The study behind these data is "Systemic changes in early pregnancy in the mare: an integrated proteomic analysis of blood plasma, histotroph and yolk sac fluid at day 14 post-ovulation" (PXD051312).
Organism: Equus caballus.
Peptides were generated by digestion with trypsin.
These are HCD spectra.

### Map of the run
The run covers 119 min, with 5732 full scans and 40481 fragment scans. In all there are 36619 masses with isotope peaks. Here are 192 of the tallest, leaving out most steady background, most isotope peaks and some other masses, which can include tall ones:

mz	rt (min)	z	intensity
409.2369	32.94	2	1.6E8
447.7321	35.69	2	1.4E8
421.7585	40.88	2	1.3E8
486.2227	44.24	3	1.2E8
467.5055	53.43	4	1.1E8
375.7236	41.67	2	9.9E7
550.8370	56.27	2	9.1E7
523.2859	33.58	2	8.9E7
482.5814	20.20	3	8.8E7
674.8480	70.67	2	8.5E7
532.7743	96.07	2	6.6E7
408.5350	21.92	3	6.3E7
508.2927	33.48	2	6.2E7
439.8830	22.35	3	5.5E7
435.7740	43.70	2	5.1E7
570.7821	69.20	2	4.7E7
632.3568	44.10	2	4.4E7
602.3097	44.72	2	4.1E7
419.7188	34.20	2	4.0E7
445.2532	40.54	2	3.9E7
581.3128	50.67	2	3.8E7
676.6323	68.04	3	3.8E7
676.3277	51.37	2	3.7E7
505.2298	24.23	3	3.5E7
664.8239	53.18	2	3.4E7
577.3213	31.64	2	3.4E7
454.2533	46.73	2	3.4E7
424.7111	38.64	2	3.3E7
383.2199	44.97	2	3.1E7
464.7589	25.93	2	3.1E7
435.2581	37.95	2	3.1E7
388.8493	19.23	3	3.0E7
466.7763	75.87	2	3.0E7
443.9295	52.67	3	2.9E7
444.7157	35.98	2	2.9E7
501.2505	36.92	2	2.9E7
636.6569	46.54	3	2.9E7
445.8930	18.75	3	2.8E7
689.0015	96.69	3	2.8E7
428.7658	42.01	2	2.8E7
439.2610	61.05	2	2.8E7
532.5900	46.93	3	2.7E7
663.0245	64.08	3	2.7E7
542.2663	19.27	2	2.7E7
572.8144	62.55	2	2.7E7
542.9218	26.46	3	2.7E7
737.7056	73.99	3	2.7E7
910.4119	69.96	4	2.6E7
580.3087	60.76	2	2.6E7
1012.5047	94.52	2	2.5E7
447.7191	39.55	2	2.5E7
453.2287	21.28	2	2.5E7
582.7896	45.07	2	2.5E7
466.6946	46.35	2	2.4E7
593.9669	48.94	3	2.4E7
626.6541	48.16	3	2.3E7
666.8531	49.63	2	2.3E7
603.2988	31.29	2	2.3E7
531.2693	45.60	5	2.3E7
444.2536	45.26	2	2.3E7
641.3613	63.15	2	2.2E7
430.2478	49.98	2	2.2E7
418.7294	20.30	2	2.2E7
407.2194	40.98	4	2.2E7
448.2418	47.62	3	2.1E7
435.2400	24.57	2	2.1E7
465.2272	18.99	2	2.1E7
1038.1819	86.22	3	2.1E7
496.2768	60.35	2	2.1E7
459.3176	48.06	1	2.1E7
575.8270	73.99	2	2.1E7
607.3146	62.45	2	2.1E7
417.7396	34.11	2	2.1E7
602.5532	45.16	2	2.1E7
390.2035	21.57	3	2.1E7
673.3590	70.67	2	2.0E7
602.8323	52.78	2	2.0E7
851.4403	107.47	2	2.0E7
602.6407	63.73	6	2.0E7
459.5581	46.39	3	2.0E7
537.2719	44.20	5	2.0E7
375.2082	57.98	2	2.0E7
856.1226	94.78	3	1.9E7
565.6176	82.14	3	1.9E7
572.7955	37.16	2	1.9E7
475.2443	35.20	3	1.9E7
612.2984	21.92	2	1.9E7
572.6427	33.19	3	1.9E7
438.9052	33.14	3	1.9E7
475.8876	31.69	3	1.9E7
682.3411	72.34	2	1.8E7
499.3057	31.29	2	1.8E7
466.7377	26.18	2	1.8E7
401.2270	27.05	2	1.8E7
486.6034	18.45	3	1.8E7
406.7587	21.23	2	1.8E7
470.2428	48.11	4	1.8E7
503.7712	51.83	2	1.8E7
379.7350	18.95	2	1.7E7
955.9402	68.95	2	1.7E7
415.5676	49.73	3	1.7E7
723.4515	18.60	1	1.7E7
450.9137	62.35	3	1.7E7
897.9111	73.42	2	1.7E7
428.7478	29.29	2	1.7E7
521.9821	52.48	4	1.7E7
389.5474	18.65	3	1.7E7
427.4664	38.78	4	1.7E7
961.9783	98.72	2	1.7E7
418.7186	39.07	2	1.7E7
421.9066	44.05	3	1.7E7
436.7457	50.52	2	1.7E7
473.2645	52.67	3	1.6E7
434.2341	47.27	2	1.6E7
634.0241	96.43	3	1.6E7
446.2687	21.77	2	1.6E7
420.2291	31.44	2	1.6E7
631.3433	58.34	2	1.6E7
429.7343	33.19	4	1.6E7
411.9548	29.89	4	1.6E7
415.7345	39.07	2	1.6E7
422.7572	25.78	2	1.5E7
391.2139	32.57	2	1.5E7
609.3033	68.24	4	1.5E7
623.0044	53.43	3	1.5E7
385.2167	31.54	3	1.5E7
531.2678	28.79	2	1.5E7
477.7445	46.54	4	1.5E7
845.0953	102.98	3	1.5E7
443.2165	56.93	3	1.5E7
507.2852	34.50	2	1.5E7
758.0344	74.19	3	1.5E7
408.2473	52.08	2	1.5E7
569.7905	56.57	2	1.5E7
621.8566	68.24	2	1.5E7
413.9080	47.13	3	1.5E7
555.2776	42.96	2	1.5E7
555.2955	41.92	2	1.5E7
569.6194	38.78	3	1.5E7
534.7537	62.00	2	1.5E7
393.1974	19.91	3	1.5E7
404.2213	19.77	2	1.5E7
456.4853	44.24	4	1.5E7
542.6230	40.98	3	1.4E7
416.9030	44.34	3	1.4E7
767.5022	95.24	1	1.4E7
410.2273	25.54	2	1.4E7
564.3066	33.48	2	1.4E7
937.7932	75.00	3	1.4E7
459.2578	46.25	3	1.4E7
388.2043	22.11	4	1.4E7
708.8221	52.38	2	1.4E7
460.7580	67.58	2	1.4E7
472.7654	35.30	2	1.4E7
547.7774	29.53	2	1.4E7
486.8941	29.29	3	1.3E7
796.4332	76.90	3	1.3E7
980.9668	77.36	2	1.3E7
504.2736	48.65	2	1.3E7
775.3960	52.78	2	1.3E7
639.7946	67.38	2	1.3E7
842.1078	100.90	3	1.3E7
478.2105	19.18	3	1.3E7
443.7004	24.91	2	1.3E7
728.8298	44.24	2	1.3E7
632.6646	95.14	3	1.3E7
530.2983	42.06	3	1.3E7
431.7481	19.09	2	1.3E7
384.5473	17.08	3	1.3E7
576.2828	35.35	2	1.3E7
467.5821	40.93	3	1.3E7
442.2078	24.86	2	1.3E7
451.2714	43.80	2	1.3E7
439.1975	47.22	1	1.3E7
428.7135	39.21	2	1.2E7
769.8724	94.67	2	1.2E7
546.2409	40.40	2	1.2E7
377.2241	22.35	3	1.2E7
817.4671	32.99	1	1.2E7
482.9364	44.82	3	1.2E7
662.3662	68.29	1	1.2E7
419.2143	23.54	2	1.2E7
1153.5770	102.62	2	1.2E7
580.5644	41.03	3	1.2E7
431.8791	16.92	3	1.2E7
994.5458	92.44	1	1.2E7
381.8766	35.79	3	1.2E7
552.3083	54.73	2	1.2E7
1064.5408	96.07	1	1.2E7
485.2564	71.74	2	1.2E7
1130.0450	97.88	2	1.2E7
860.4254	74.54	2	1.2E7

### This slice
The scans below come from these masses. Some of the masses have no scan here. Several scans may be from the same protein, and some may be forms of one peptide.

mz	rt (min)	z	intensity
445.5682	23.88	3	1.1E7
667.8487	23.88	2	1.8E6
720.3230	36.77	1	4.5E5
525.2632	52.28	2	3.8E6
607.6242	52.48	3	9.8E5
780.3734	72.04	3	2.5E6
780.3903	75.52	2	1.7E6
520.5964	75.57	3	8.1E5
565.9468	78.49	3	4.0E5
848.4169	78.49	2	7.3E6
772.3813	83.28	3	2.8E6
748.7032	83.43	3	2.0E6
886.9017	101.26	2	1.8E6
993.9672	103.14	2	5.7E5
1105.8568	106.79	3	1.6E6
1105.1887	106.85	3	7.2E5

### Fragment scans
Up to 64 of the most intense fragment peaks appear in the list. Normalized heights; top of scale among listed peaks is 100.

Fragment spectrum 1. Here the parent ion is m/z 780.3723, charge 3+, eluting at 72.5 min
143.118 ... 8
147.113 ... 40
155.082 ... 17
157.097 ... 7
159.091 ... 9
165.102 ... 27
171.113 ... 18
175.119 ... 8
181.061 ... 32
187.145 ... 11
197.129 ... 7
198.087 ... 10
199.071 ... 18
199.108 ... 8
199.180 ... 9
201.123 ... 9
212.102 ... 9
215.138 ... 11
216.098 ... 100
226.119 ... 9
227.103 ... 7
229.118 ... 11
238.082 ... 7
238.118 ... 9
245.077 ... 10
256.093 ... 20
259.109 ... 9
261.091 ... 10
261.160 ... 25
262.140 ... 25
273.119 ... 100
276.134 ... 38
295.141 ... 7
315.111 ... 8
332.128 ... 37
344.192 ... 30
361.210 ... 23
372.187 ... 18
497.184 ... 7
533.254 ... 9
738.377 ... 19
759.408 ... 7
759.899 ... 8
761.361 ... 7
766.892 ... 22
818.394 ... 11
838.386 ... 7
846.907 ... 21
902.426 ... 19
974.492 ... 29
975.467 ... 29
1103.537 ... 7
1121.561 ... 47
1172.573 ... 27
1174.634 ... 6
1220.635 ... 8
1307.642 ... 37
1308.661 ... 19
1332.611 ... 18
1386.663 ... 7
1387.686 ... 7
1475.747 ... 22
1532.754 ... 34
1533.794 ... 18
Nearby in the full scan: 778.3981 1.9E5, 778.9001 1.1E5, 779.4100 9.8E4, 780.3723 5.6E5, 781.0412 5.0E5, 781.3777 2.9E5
Rank 1: SQGVFQC[Carbamidomethyl]GPASVFGVREGDVDK 99%
Protein: protein-glutamine gamma-glutamyltransferase (TGM3, F6YMM5)
Fragment ions:
147.113 y1+
155.082 int(GP)
157.097 int(GV)
198.087 b2-H2O+
199.071 b2-NH3+
216.098 b2+
226.119 int(GPA)
256.093 b3-NH3+
262.140 y2+
273.119 b3+
276.134 int(FQ)
315.111 int(C[Carbamidomethyl]GP)
344.192 a4+
361.210 y3+
372.187 b4+
533.254 y5+
738.377 y14++
766.892 y15++
818.394 y7+
838.386 y16-NH3++
846.907 y16++
902.426 y17-NH3++
974.492 y9+
975.467 y18-H2O++
1103.537 y10-H2O+
1121.561 y10+
1220.635 y11+
1307.642 y12+
1475.747 y14+
1532.754 y15+

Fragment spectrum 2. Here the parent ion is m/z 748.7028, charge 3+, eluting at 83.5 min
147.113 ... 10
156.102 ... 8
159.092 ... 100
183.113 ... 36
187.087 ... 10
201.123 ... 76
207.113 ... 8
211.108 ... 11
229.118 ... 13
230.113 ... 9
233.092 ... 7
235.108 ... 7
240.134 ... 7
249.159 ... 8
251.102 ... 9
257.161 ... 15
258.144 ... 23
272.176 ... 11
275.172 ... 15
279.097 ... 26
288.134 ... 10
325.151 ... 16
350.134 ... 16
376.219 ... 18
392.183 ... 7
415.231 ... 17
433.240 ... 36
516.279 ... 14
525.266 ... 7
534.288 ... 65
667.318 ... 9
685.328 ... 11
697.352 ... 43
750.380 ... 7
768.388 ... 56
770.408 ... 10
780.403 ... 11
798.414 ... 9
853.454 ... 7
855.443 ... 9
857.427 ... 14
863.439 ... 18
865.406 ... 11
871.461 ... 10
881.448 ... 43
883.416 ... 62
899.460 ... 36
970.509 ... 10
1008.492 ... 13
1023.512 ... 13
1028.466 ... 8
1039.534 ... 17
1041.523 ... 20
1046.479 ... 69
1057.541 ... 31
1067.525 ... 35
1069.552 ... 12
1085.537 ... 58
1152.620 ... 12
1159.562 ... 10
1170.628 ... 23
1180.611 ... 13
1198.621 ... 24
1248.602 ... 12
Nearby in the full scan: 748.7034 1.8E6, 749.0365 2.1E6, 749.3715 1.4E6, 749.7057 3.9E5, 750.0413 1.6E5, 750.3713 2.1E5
Rank 1: EVNADRITWIYDAYTGTQK 99%
Protein: protein-glutamine gamma-glutamyltransferase (TGM3, F6YMM5)
Fragment ions:
147.113 y1+
159.092 imm. W
201.123 a2+
207.113 int(AY-CO)
211.108 b2-H2O+
229.118 b2+
230.113 int(TQ)
235.108 int(AY)
251.102 int(YD-CO)
257.161 y2-H2O+
258.144 y2-NH3+
275.172 y2+
279.097 int(YD)
288.134 int(TW)
325.151 b3-H2O+
350.134 int(YDA)
376.219 y3+
392.183 int(IYD)
415.231 y4-H2O+
433.240 y4+
516.279 y5-H2O+
534.288 y5+
667.318 b6-H2O+
685.328 b6+
697.352 y6+
750.380 y7-H2O+
768.388 y7+
798.414 b7+
865.406 y8-H2O+
871.461 a8+
881.448 b8-H2O+
883.416 y8+
899.460 b8+
1008.492 y17++
1028.466 y9-H2O+
1046.479 y9+
1057.541 a9+
1067.525 b9-H2O+
1085.537 b9+
1159.562 y10+
1170.628 a10+
1180.611 b10-H2O+
1198.621 b10+

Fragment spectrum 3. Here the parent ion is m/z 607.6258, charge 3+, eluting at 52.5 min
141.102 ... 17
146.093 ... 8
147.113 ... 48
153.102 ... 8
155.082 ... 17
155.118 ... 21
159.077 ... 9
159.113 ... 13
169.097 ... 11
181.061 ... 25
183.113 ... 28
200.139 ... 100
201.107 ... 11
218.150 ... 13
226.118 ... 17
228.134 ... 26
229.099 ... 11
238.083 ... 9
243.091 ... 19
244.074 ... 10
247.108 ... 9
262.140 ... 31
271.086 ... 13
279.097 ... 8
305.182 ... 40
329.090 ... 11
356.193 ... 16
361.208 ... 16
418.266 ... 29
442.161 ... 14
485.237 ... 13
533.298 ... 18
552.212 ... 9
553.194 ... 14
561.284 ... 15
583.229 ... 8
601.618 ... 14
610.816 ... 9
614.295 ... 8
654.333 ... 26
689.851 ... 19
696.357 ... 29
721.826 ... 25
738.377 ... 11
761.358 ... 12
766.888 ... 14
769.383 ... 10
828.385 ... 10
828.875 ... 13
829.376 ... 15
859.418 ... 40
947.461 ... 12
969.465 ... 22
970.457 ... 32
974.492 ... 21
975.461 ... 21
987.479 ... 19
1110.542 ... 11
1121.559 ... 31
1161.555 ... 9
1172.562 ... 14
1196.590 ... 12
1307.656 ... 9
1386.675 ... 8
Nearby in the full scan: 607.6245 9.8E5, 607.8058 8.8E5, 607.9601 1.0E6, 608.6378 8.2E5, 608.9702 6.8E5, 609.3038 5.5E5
Against scan 1, the neutral mass is about 518.24 Da lighter. Recurring here: scan 1's y1+, y2+, y3+, y9+, y10+, y12+, y14++ and y15++.
Rank 1: QC[Carbamidomethyl]GPASVFGVREGDVDK 99%
Protein: protein-glutamine gamma-glutamyltransferase (TGM3, F6YMM5)
Fragment ions:
147.113 y1+
226.118 int(GPA)
262.140 y2+
271.086 b2-H2O+
329.090 b3-NH3+
361.208 y3+
561.284 y10++
583.229 b6-H2O+
601.618 p-H2O+++
610.816 y11++
654.333 y12++
689.851 y13++
721.826 b14-H2O++
738.377 y14++
766.888 y15++
828.875 b16-H2O++
829.376 b16-H2O++ iso1
974.492 y9+
1121.559 y10+
1307.656 y12+

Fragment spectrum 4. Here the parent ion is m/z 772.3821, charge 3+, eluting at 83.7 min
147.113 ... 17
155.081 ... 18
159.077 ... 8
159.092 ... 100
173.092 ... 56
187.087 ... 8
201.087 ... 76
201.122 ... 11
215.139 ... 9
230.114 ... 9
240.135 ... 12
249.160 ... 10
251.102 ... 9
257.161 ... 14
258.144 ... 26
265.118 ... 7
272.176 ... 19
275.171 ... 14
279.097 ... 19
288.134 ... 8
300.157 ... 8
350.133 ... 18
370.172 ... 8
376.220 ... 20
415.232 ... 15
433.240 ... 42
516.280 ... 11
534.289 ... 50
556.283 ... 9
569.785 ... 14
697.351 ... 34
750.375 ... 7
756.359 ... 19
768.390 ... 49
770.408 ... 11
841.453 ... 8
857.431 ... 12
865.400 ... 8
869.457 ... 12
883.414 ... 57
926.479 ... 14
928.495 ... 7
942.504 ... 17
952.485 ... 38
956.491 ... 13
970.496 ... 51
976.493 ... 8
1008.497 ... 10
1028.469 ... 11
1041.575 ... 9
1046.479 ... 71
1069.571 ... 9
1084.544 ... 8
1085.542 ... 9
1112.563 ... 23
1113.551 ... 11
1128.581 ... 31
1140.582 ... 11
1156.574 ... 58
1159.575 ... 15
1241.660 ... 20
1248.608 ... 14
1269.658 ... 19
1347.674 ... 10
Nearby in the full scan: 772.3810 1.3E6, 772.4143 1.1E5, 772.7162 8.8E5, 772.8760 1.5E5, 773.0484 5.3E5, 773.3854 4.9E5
Relative to scan 2, the neutral mass is about 71.04 Da heavier. Recurring here: that scan's y3+, y4+, y5+, y6+, y7+, y8+, y9+ and y17++. Moved by the same mass: scan 2's b2+ to 300.157 (b3+ here), b6+ to 756.359 (b7+ here), b8+ to 970.496 (b9+ here), b9+ to 1156.574 (b10+ here), b10+ to 1269.658 (b11+ here).
Rank 1: AEVNADRITWIYDAYTGTQK 99%
Protein: protein-glutamine gamma-glutamyltransferase (TGM3, F6YMM5)
Fragment ions:
147.113 y1+
159.077 int(TG)
159.092 imm. W
173.092 a2+
201.087 b2+
215.139 int(IT)
230.114 int(TQ)
251.102 int(YD-CO)
257.161 y2-H2O+
258.144 y2-NH3+
265.118 int(YT)
275.171 y2+
279.097 int(YD)
288.134 int(TW)
300.157 b3+
350.133 int(YDA)
370.172 b7-NH3++
376.220 y3+
415.232 y4-H2O+
433.240 y4+
516.280 y5-H2O+
534.289 y5+
569.785 b10-H2O++
697.351 y6+
750.375 y7-H2O+
756.359 b7+
768.390 y7+
865.400 y8-H2O+
883.414 y8+
942.504 a9+
952.485 b9-H2O+
970.496 b9+
1008.497 y17++
1028.469 y9-H2O+
1046.479 y9+
1113.551 y19-H2O++
1128.581 a10+
1156.574 b10+
1241.660 a11+
1269.658 b11+

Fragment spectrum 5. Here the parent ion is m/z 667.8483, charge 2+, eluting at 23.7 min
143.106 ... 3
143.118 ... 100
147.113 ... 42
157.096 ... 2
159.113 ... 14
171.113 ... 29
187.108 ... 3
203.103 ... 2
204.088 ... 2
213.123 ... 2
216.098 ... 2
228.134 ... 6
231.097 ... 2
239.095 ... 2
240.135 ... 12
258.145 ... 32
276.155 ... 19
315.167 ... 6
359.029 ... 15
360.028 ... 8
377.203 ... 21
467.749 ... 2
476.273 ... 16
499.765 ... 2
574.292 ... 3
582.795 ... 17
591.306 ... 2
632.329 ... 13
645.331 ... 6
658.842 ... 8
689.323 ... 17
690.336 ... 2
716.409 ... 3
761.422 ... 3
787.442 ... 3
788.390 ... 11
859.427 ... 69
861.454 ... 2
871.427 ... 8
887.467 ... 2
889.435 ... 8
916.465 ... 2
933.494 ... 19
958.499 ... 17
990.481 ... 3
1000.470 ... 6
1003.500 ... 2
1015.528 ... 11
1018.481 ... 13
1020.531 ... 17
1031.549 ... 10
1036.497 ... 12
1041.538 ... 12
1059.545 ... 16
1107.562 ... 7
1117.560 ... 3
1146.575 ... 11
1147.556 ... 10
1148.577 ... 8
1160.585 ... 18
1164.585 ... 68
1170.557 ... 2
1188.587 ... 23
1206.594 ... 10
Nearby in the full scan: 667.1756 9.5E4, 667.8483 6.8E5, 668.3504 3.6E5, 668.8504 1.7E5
Rank 1: AVGSSSRVDVTEK 99%
Protein: protein-glutamine gamma-glutamyltransferase (TGM3, F6YMM5)
Fragment ions:
143.118 a2+
147.113 y1+
157.096 int(VG)
171.113 b2+
203.103 int(TE-CO)
228.134 b3+
231.097 int(TE)
258.145 y2-H2O+
276.155 y2+
315.167 b4+
377.203 y3+
476.273 y4+
582.795 y11++
632.329 y12++
645.331 b7+
658.842 p-H2O++
859.427 b9+
916.465 y8-NH3+
933.494 y8+
958.499 b10+
1003.500 y9-NH3+
1020.531 y9+
1031.549 a11+
1041.538 b11-H2O+
1059.545 b11+
1107.562 y10+
1146.575 y11-H2O+
1147.556 y11-NH3+
1160.585 a12+
1164.585 y11+
1188.587 b12+

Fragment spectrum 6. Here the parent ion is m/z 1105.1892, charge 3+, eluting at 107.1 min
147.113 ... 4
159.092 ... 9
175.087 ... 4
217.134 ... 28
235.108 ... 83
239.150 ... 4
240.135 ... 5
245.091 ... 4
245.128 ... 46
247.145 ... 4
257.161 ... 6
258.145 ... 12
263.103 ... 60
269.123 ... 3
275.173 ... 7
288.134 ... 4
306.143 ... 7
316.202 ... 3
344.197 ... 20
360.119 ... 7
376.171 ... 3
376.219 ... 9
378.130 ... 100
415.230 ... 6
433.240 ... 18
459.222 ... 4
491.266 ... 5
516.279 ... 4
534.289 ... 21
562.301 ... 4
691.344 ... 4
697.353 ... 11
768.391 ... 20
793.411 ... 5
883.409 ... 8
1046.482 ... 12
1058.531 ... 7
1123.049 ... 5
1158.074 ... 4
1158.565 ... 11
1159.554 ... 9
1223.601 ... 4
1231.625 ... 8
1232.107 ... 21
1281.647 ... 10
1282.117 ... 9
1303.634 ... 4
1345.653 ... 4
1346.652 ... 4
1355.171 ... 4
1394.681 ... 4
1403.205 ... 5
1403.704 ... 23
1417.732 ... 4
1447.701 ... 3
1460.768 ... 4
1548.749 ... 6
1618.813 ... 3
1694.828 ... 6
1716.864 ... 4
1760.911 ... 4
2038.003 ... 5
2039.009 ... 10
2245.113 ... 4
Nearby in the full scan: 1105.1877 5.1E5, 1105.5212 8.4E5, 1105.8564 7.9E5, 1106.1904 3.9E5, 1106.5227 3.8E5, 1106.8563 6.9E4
Relative to scan 4, this peptide measures about 998.42 Da heavier. Recurring here: that scan's y2+, y3+, y4+, y5+, y6+, y7+, y8+ and y9+.
Rank 1: DFDMPFVFAEVNADRITWIYDAYTGTQK 99%
Protein: protein-glutamine gamma-glutamyltransferase (TGM3, F6YMM5)
Fragment ions:
147.113 y1+
159.092 imm. W
217.134 int(PF-CO)
235.108 a2+
245.091 b2-H2O+
245.128 int(PF)
247.145 int(FV)
257.161 y2-H2O+
258.145 y2-NH3+
263.103 b2+
275.173 y2+
288.134 int(TW)
344.197 int(PFV)
360.119 b3-H2O+
376.171 int(MPF)
376.219 y3+
378.130 b3+
415.230 y4-H2O+
433.240 y4+
491.266 int(PFVF)
516.279 y5-H2O+
534.289 y5+
562.301 int(PFVFA)
691.344 int(PFVFAE)
697.353 y6+
768.391 y7+
883.409 y8+
1046.482 y9+
1158.074 y20++
1159.554 y10+
1231.625 y21++
1345.653 y11+
1346.652 y11+ iso1
1394.681 y24-NH3++
1403.205 y24++

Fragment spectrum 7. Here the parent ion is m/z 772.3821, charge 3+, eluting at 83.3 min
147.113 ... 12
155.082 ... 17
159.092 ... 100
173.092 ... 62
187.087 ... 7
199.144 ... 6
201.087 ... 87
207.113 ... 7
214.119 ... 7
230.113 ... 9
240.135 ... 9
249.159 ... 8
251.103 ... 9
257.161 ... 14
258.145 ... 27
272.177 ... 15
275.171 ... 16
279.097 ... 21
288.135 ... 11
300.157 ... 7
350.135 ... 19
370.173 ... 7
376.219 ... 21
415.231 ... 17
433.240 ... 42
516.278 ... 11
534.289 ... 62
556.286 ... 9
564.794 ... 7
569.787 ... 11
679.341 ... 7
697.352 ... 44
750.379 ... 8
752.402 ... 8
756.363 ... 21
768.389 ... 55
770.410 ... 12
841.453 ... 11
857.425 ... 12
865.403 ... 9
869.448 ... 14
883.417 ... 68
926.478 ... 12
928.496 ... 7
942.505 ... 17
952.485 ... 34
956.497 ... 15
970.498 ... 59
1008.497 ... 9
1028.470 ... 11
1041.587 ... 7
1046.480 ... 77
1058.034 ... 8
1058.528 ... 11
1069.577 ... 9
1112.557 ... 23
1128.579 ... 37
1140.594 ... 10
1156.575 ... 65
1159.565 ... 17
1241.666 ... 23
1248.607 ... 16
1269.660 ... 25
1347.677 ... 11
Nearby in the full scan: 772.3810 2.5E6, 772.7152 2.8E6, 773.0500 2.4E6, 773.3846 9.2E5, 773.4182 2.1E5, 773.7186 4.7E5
Same precursor as scan 4 and at about the same time. Shared peaks include that scan's y3+, y4+, y5+, y6+, y7+, y8+, y9+ and y17++.
Rank 1: AEVNADRITWIYDAYTGTQK 99%
Protein: protein-glutamine gamma-glutamyltransferase (TGM3, F6YMM5)
Fragment ions:
147.113 y1+
159.092 imm. W
173.092 a2+
201.087 b2+
214.119 int(VN)
230.113 int(TQ)
251.103 int(YD-CO)
257.161 y2-H2O+
258.145 y2-NH3+
275.171 y2+
279.097 int(YD)
288.135 int(TW)
300.157 b3+
350.135 int(YDA)
370.173 b7-NH3++
376.219 y3+
415.231 y4-H2O+
433.240 y4+
516.278 y5-H2O+
534.289 y5+
569.787 b10-H2O++
679.341 y6-H2O+
697.352 y6+
750.379 y7-H2O+
756.363 b7+
768.389 y7+
841.453 a8+
865.403 y8-H2O+
869.448 b8+
883.417 y8+
942.505 a9+
952.485 b9-H2O+
970.498 b9+
1008.497 y17++
1028.470 y9-H2O+
1046.480 y9+
1058.034 y18++
1058.528 y18++ iso1
1128.579 a10+
1156.575 b10+
1159.565 y10+
1241.666 a11+
1269.660 b11+

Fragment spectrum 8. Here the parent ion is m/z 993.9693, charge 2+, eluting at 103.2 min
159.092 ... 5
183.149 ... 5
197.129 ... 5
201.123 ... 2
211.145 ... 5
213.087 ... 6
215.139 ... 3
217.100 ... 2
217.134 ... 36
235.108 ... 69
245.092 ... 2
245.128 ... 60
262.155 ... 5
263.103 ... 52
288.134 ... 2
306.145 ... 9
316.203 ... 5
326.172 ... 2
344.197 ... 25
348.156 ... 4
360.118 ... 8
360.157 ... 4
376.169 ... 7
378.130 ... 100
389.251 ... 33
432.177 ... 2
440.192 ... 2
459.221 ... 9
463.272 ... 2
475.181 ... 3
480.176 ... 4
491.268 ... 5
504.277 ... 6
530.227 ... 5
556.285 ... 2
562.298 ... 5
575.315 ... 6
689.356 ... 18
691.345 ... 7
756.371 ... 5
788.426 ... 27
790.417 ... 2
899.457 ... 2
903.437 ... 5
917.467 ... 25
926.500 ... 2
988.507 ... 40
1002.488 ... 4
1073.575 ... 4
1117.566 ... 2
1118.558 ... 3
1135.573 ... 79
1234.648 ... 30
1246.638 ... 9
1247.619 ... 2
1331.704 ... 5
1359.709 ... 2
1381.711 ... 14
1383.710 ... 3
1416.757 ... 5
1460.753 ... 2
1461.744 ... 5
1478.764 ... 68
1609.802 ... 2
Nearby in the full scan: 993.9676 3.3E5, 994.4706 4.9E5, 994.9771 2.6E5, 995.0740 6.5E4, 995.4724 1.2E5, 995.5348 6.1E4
Rank 1: DFDMPFVFAEVNADRIT 99%
Protein: protein-glutamine gamma-glutamyltransferase (TGM3, F6YMM5)
Fragment ions:
215.139 y2-H2O+
217.134 int(PF-CO)
235.108 a2+
245.092 b2-H2O+
245.128 int(PF)
263.103 b2+
344.197 int(PFV)
348.156 int(FAE)
360.118 b3-H2O+
376.169 int(MPF)
378.130 b3+
389.251 y3+
491.268 int(PFVF)
504.277 y4+
575.315 y5+
689.356 y6+
691.345 int(PFVFAE)
788.426 y7+
899.457 y8-H2O+
917.467 y8+
988.507 y9+
1117.566 y10-H2O+
1118.558 y10-NH3+
1135.573 y10+
1234.648 y11+
1381.711 y12+
1460.753 y13-H2O+
1461.744 y13-NH3+
1478.764 y13+
1609.802 y14+

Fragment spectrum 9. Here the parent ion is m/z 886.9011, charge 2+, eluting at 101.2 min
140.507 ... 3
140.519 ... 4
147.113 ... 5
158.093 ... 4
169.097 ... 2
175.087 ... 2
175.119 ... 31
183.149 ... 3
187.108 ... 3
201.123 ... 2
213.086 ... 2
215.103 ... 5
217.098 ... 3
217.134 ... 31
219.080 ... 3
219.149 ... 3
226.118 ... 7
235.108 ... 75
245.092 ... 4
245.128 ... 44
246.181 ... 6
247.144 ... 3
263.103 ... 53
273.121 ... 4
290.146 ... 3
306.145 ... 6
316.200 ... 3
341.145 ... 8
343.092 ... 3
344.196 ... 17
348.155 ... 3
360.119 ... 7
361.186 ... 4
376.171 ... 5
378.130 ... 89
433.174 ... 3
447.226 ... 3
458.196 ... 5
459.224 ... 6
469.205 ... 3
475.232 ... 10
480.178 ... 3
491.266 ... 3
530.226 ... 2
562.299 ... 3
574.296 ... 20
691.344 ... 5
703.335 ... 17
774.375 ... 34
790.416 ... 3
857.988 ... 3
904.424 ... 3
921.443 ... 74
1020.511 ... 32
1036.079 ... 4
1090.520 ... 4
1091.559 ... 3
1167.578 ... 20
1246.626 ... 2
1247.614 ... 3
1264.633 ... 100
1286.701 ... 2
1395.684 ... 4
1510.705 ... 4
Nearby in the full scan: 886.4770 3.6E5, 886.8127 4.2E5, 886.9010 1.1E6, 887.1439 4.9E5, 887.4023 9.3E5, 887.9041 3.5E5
Relative to scan 8, the neutral mass is about 214.14 Da lighter. Shared peaks include scan 8's b2+ and b3+. Shifted by that mass: that scan's y3+ to 175.119 (y1+ here), y4+ to 290.146 (y2+ here), y5+ to 361.186 (y3+ here), y7+ to 574.296 (y5+ here), y8+ to 703.335 (y6+ here).
Rank 1: DFDMPFVFAEVNADR 99%
Protein: protein-glutamine gamma-glutamyltransferase (TGM3, F6YMM5)
Fragment ions:
158.093 y1-NH3+
175.119 y1+
217.134 int(PF-CO)
219.149 int(FV-CO)
235.108 a2+
245.092 b2-H2O+
245.128 int(PF)
247.144 int(FV)
263.103 b2+
273.121 y2-NH3+
290.146 y2+
344.196 int(PFV)
348.155 int(FAE)
360.119 b3-H2O+
361.186 y3+
376.171 int(MPF)
378.130 b3+
447.226 int(VFAE)
458.196 y4-NH3+
491.266 int(PFVF)
562.299 int(PFVFA)
574.296 y5+
691.344 int(PFVFAE)
703.335 y6+
774.375 y7+
904.424 y8-NH3+
921.443 y8+
1020.511 y9+
1167.578 y10+
1246.626 y11-H2O+
1247.614 y11-NH3+
1264.633 y11+
1395.684 y12+
1510.705 y13+

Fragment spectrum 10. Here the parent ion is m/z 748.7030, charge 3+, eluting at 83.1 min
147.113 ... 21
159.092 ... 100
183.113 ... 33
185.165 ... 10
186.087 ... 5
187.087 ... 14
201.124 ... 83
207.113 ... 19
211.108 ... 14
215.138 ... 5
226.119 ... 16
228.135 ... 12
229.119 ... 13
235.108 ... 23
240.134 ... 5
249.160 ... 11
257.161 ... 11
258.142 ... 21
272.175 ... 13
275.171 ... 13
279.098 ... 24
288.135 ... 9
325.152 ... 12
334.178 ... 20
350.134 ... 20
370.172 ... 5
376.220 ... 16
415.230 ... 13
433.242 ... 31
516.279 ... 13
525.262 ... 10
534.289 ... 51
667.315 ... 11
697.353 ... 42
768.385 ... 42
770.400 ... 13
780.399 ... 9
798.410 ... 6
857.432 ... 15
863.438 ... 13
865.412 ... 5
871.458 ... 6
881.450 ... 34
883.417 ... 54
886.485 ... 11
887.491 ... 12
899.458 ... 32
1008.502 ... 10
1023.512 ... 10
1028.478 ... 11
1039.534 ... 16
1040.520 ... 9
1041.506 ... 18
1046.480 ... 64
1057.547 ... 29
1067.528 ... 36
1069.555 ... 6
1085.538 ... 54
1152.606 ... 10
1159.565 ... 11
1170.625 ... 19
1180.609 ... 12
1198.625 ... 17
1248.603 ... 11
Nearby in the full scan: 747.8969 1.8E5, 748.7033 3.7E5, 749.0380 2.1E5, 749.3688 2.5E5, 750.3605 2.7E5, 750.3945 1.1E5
Same precursor as scan 2 and at about the same time. Recurring here: scan 2's y4+, y5+, y6+, y7+, y8+, y9+, y10+ and y17++.
Rank 1: EVNADRITWIYDAYTGTQK 99%
Protein: protein-glutamine gamma-glutamyltransferase (TGM3, F6YMM5)
Fragment ions:
147.113 y1+
159.092 imm. W
186.087 int(NA)
201.124 a2+
207.113 int(AY-CO)
211.108 b2-H2O+
215.138 int(IT)
229.119 b2+
235.108 int(AY)
257.161 y2-H2O+
258.142 y2-NH3+
275.171 y2+
279.098 int(YD)
288.135 int(TW)
325.152 b3-H2O+
350.134 int(YDA)
376.220 y3+
415.230 y4-H2O+
433.242 y4+
516.279 y5-H2O+
534.289 y5+
667.315 b6-H2O+
697.353 y6+
768.385 y7+
780.399 y13++
798.410 b7+
865.412 y8-H2O+
881.450 b8-H2O+
883.417 y8+
899.458 b8+
1008.502 y17++
1028.478 y9-H2O+
1046.480 y9+
1057.547 a9+
1067.528 b9-H2O+
1085.538 b9+
1159.565 y10+
1170.625 a10+
1180.609 b10-H2O+
1198.625 b10+

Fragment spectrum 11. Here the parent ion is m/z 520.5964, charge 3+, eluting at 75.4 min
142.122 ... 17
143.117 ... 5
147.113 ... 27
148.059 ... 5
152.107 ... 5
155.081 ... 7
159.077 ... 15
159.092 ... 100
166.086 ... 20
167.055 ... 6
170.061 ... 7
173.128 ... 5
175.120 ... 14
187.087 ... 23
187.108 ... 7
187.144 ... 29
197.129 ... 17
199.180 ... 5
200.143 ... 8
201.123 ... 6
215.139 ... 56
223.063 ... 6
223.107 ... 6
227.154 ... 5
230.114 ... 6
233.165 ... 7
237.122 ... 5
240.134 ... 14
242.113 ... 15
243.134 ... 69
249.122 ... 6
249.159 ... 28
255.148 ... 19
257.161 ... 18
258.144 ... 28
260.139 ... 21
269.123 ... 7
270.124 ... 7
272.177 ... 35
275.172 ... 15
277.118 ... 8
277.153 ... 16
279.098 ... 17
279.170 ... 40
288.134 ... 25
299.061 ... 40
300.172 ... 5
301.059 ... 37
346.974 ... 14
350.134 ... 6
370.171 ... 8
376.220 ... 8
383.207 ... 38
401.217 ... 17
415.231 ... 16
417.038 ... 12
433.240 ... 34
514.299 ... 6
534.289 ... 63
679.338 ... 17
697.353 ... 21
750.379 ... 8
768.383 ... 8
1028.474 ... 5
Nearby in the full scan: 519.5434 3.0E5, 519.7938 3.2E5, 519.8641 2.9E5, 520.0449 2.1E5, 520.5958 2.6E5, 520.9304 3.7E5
Against scan 2, this peptide measures about 684.32 Da lighter. Recurring here: scan 2's y1+, y2+, y3+, y4+, y5+, y6+ and y7+. Moved by the same mass: that scan's b8+ to 215.139 (b2+ here), b9+ to 401.217 (b3+ here), b10+ to 514.299 (b4+ here).
Rank 1: ITWIYDAYTGTQK 99%
Protein: protein-glutamine gamma-glutamyltransferase (TGM3, F6YMM5)
Fragment ions:
147.113 y1+
159.077 int(TG)
159.092 imm. W
187.144 a2+
197.129 b2-H2O+
215.139 b2+
230.114 int(TQ)
249.159 int(IY-CO)
257.161 y2-H2O+
258.144 y2-NH3+
260.139 int(TW-CO)
270.124 int(TW-H2O)
272.177 int(WI-CO)
275.172 y2+
277.153 int(IY)
279.098 int(YD)
288.134 int(TW)
300.172 int(WI)
350.134 int(YDA)
376.220 y3+
383.207 b3-H2O+
401.217 b3+
415.231 y4-H2O+
433.240 y4+
514.299 b4+
534.289 y5+
679.338 y6-H2O+
697.353 y6+
750.379 y7-H2O+
768.383 y7+
1028.474 y9-H2O+

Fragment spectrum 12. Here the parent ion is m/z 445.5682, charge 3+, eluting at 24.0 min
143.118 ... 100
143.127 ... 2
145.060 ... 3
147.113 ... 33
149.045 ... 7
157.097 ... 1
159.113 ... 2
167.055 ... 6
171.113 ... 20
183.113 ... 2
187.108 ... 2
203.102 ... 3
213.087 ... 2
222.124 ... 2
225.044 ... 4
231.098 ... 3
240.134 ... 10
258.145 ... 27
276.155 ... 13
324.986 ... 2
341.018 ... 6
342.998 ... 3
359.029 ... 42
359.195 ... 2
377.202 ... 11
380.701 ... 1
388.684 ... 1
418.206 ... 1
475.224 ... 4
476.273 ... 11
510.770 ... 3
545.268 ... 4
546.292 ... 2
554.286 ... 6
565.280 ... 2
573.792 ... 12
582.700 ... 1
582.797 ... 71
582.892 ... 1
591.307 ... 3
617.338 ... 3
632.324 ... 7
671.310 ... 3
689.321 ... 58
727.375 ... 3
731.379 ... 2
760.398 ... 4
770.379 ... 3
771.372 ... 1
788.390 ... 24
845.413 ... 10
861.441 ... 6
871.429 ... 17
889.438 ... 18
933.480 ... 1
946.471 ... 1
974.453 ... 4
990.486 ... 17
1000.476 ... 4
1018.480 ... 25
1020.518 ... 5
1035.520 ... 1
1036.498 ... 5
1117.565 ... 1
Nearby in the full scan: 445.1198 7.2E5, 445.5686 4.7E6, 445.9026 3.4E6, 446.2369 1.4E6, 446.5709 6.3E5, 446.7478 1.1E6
The same neutral mass as scan 5, at another charge and at about the same time. The peaks in common include that scan's b2+, y1+, y2+, y3+, y4+ and y11++.
Rank 1: AVGSSSRVDVTEK 99%
Protein: protein-glutamine gamma-glutamyltransferase (TGM3, F6YMM5)
Fragment ions:
143.118 a2+
145.060 int(GS)
147.113 y1+
157.097 int(VG)
171.113 b2+
203.102 int(TE-CO)
213.087 int(TE-H2O)
231.098 int(TE)
258.145 y2-H2O+
276.155 y2+
359.195 y3-H2O+
377.202 y3+
418.206 int(SSSR)
476.273 y4+
510.770 y9++
554.286 y10++
573.792 y11-H2O++
582.797 y11++
727.375 b8-NH3+

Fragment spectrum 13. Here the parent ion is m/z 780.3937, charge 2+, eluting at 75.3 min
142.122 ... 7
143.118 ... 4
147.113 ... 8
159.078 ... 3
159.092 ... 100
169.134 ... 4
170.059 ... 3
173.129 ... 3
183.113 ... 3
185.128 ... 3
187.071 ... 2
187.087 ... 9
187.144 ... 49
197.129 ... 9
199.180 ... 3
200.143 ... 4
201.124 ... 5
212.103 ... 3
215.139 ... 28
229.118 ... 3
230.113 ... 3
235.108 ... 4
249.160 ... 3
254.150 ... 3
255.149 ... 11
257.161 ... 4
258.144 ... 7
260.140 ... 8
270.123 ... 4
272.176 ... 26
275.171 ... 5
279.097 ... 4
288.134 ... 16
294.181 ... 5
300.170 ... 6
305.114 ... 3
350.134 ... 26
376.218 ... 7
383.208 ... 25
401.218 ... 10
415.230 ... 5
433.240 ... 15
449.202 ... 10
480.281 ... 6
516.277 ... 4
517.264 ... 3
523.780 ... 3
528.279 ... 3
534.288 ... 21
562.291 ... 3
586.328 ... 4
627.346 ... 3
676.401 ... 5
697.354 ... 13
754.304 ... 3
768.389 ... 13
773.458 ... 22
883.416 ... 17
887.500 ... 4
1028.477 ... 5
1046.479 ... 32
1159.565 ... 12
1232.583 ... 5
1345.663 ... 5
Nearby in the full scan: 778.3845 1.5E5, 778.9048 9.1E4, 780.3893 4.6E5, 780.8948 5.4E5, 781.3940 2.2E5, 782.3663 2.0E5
The same neutral mass as scan 11, at another charge and at about the same time. The peaks in common include that scan's b3+, y1+, y2+, y3+, y4+, y5+, y6+ and y7+.
Rank 1: ITWIYDAYTGTQK 99%
Protein: protein-glutamine gamma-glutamyltransferase (TGM3, F6YMM5)
Fragment ions:
147.113 y1+
159.078 int(TG)
159.092 imm. W
187.071 int(DA)
187.144 a2+
197.129 b2-H2O+
212.103 int(TQ-H2O)
215.139 b2+
230.113 int(TQ)
235.108 int(AY)
257.161 y2-H2O+
258.144 y2-NH3+
260.140 int(TW-CO)
270.123 int(TW-H2O)
272.176 int(WI-CO)
275.171 y2+
279.097 int(YD)
288.134 int(TW)
300.170 int(WI)
350.134 int(YDA)
376.218 y3+
383.208 b3-H2O+
401.218 b3+
415.230 y4-H2O+
433.240 y4+
516.277 y5-H2O+
517.264 y5-NH3+
534.288 y5+
697.354 y6+
768.389 y7+
883.416 y8+
1028.477 y9-H2O+
1046.479 y9+
1159.565 y10+

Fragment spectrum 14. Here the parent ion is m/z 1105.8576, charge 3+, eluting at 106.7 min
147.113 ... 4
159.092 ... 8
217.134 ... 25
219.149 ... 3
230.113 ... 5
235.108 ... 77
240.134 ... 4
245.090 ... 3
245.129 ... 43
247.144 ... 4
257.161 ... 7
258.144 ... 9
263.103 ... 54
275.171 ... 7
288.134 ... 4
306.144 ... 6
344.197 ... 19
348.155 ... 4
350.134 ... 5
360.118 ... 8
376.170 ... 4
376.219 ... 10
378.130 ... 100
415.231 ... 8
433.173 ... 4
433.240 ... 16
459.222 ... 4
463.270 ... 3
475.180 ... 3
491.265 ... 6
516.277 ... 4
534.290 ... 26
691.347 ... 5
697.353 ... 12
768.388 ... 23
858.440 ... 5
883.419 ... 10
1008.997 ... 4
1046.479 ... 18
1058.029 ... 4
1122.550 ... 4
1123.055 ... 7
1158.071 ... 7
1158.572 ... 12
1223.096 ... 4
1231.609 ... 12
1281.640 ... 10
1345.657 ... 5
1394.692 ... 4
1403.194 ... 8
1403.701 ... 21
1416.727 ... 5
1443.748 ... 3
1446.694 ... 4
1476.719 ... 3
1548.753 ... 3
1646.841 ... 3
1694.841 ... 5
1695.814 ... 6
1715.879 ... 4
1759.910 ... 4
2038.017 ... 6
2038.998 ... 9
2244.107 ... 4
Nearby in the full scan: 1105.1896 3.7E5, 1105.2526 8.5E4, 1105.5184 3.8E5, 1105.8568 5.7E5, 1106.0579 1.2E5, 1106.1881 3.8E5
Rank 1: DFDMPFVFAEVNADRITWIYDAYTGTQK picked at isotope +2 99%
Protein: protein-glutamine gamma-glutamyltransferase (TGM3, F6YMM5)
Fragment ions:
147.113 y1+
159.092 imm. W
217.134 int(PF-CO)
219.149 int(FV-CO)
230.113 int(TQ)
235.108 a2+
245.090 b2-H2O+
245.129 int(PF)
247.144 int(FV)
257.161 y2-H2O+
258.144 y2-NH3+
263.103 b2+
275.171 y2+
288.134 int(TW)
344.197 int(PFV)
348.155 int(FAE)
350.134 a3+
360.118 b3-H2O+
376.170 int(MPF)
376.219 y3+
378.130 b3+
415.231 y4-H2O+
433.240 y4+
491.265 int(PFVF)
516.277 y5-H2O+
534.290 y5+
691.347 int(PFVFAE)
697.353 y6+
768.388 y7+
858.440 y14++
883.419 y8+
1046.479 y9+
1058.029 y18++
1122.550 y19++
1123.055 y19++ iso1
1158.071 y20++
1158.572 y20++ iso1
1223.096 y21-NH3++
1231.609 y21++
1394.692 y24-NH3++
1403.194 y24++
1403.701 y24++ iso1
1446.694 y12+
1715.879 y14+
2244.107 y19+

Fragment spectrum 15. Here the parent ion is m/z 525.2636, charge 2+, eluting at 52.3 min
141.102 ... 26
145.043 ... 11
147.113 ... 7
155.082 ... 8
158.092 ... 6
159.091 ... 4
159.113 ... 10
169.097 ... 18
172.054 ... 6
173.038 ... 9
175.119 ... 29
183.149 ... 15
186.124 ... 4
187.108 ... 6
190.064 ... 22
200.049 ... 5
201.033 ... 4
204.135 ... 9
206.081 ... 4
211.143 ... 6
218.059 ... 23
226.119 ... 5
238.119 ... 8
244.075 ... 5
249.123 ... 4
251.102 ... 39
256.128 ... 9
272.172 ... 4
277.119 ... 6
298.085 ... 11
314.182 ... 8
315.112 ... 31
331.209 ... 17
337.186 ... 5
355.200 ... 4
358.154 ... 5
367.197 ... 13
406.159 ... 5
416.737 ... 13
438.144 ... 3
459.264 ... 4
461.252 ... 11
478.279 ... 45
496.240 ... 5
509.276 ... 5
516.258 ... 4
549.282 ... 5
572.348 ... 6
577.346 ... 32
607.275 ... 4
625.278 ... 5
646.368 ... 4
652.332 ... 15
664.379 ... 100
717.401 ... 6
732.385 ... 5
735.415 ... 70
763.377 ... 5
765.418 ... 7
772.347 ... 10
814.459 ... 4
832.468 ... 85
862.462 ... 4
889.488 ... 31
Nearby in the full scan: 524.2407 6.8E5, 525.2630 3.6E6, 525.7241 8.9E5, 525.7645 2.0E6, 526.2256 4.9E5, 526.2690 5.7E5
Rank 1: C[Carbamidomethyl]GPASVFGVR 99%
Protein: protein-glutamine gamma-glutamyltransferase (TGM3, F6YMM5)
Fragment ions:
141.102 int(PA-CO)
155.082 int(GP)
158.092 y1-NH3+
159.113 int(SV-CO)
169.097 int(PA)
175.119 y1+
187.108 int(SV)
190.064 a2+
200.049 b2-H2O+
218.059 b2+
226.119 int(GPA)
238.119 int(PAS-H2O)
256.128 int(PAS)
314.182 y3-NH3+
315.112 b3+
331.209 y3+
355.200 int(PASV)
416.737 y8++
461.252 y4-NH3+
478.279 y4+
516.258 p-H2O++
577.346 y5+
646.368 y6-H2O+
664.379 y6+
717.401 y7-H2O+
735.415 y7+
814.459 y8-H2O+
832.468 y8+
889.488 y9+

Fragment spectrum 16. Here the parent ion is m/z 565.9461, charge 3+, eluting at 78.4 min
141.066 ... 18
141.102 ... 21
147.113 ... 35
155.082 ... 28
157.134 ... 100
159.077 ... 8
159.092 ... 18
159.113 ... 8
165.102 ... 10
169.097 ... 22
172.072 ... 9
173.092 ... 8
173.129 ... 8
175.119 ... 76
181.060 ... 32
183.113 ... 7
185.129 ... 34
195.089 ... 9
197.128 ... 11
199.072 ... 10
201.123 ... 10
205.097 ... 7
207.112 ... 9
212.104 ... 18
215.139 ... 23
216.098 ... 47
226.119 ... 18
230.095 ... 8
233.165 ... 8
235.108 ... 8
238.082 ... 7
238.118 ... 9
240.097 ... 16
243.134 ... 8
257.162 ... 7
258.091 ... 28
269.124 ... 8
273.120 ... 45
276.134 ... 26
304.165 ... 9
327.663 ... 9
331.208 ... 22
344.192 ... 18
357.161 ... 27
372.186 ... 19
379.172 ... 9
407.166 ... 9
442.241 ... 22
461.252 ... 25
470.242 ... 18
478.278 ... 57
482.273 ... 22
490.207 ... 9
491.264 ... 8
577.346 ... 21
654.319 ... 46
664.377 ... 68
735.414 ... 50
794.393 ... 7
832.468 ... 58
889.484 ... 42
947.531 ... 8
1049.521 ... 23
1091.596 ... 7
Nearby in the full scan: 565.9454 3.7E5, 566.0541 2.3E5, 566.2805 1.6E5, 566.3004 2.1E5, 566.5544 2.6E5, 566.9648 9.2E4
Compared with scan 1, the neutral mass is about 643.28 Da lighter. Shared peaks include scan 1's b2+, b3+ and b4+. Shifted by that mass: that scan's y7+ to 175.119 (y1+ here), y9+ to 331.208 (y3+ here), y10+ to 478.278 (y4+ here), y11+ to 577.346 (y5+ here), y12+ to 664.377 (y6+ here).
Rank 1: SQGVFQC[Carbamidomethyl]GPASVFGVR 99%
Protein: protein-glutamine gamma-glutamyltransferase (TGM3, F6YMM5)
Fragment ions:
141.066 int(AS-H2O)
141.102 int(PA-CO)
155.082 int(GP)
159.077 int(AS)
169.097 int(PA)
175.119 y1+
199.072 b2-NH3+
205.097 int(FG)
216.098 b2+
226.119 int(GPA)
257.162 y2-NH3+
273.120 b3+
276.134 int(FQ)
304.165 int(GVF)
331.208 y3+
344.192 a4+
372.186 b4+
461.252 y4-NH3+
478.278 y4+
577.346 y5+
654.319 y12-NH3++
664.377 y6+
735.414 y7+
832.468 y8+
889.484 y9+
1049.521 y10+

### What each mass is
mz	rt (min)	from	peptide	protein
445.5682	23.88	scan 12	AVGSSSRVDVTEK	TGM3
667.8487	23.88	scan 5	AVGSSSRVDVTEK	TGM3
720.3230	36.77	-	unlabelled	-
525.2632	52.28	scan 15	C[Carbamidomethyl]GPASVFGVR	TGM3
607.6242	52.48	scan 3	QC[Carbamidomethyl]GPASVFGVREGDVDK	TGM3
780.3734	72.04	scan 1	SQGVFQC[Carbamidomethyl]GPASVFGVREGDVDK	TGM3
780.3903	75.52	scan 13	ITWIYDAYTGTQK	TGM3
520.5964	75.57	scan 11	ITWIYDAYTGTQK	TGM3
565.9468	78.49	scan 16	SQGVFQC[Carbamidomethyl]GPASVFGVR	TGM3
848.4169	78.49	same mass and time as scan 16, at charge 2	SQGVFQC[Carbamidomethyl]GPASVFGVR	TGM3
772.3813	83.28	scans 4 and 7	AEVNADRITWIYDAYTGTQK	TGM3
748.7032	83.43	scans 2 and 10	EVNADRITWIYDAYTGTQK	TGM3
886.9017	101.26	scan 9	DFDMPFVFAEVNADR	TGM3
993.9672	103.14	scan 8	DFDMPFVFAEVNADRIT	TGM3
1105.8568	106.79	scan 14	DFDMPFVFAEVNADRITWIYDAYTGTQK picked at isotope +2	TGM3
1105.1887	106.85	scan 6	DFDMPFVFAEVNADRITWIYDAYTGTQK	TGM3

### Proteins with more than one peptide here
- Scans 1, 2, 3, 4, 5, 6, 7, 8, 9, 10, 11, 12, 13, 14, 15 and 16: 11 peptides of protein-glutamine gamma-glutamyltransferase (TGM3, F6YMM5). These scans cover residues 362-411 and 428-440 of its 694 residues.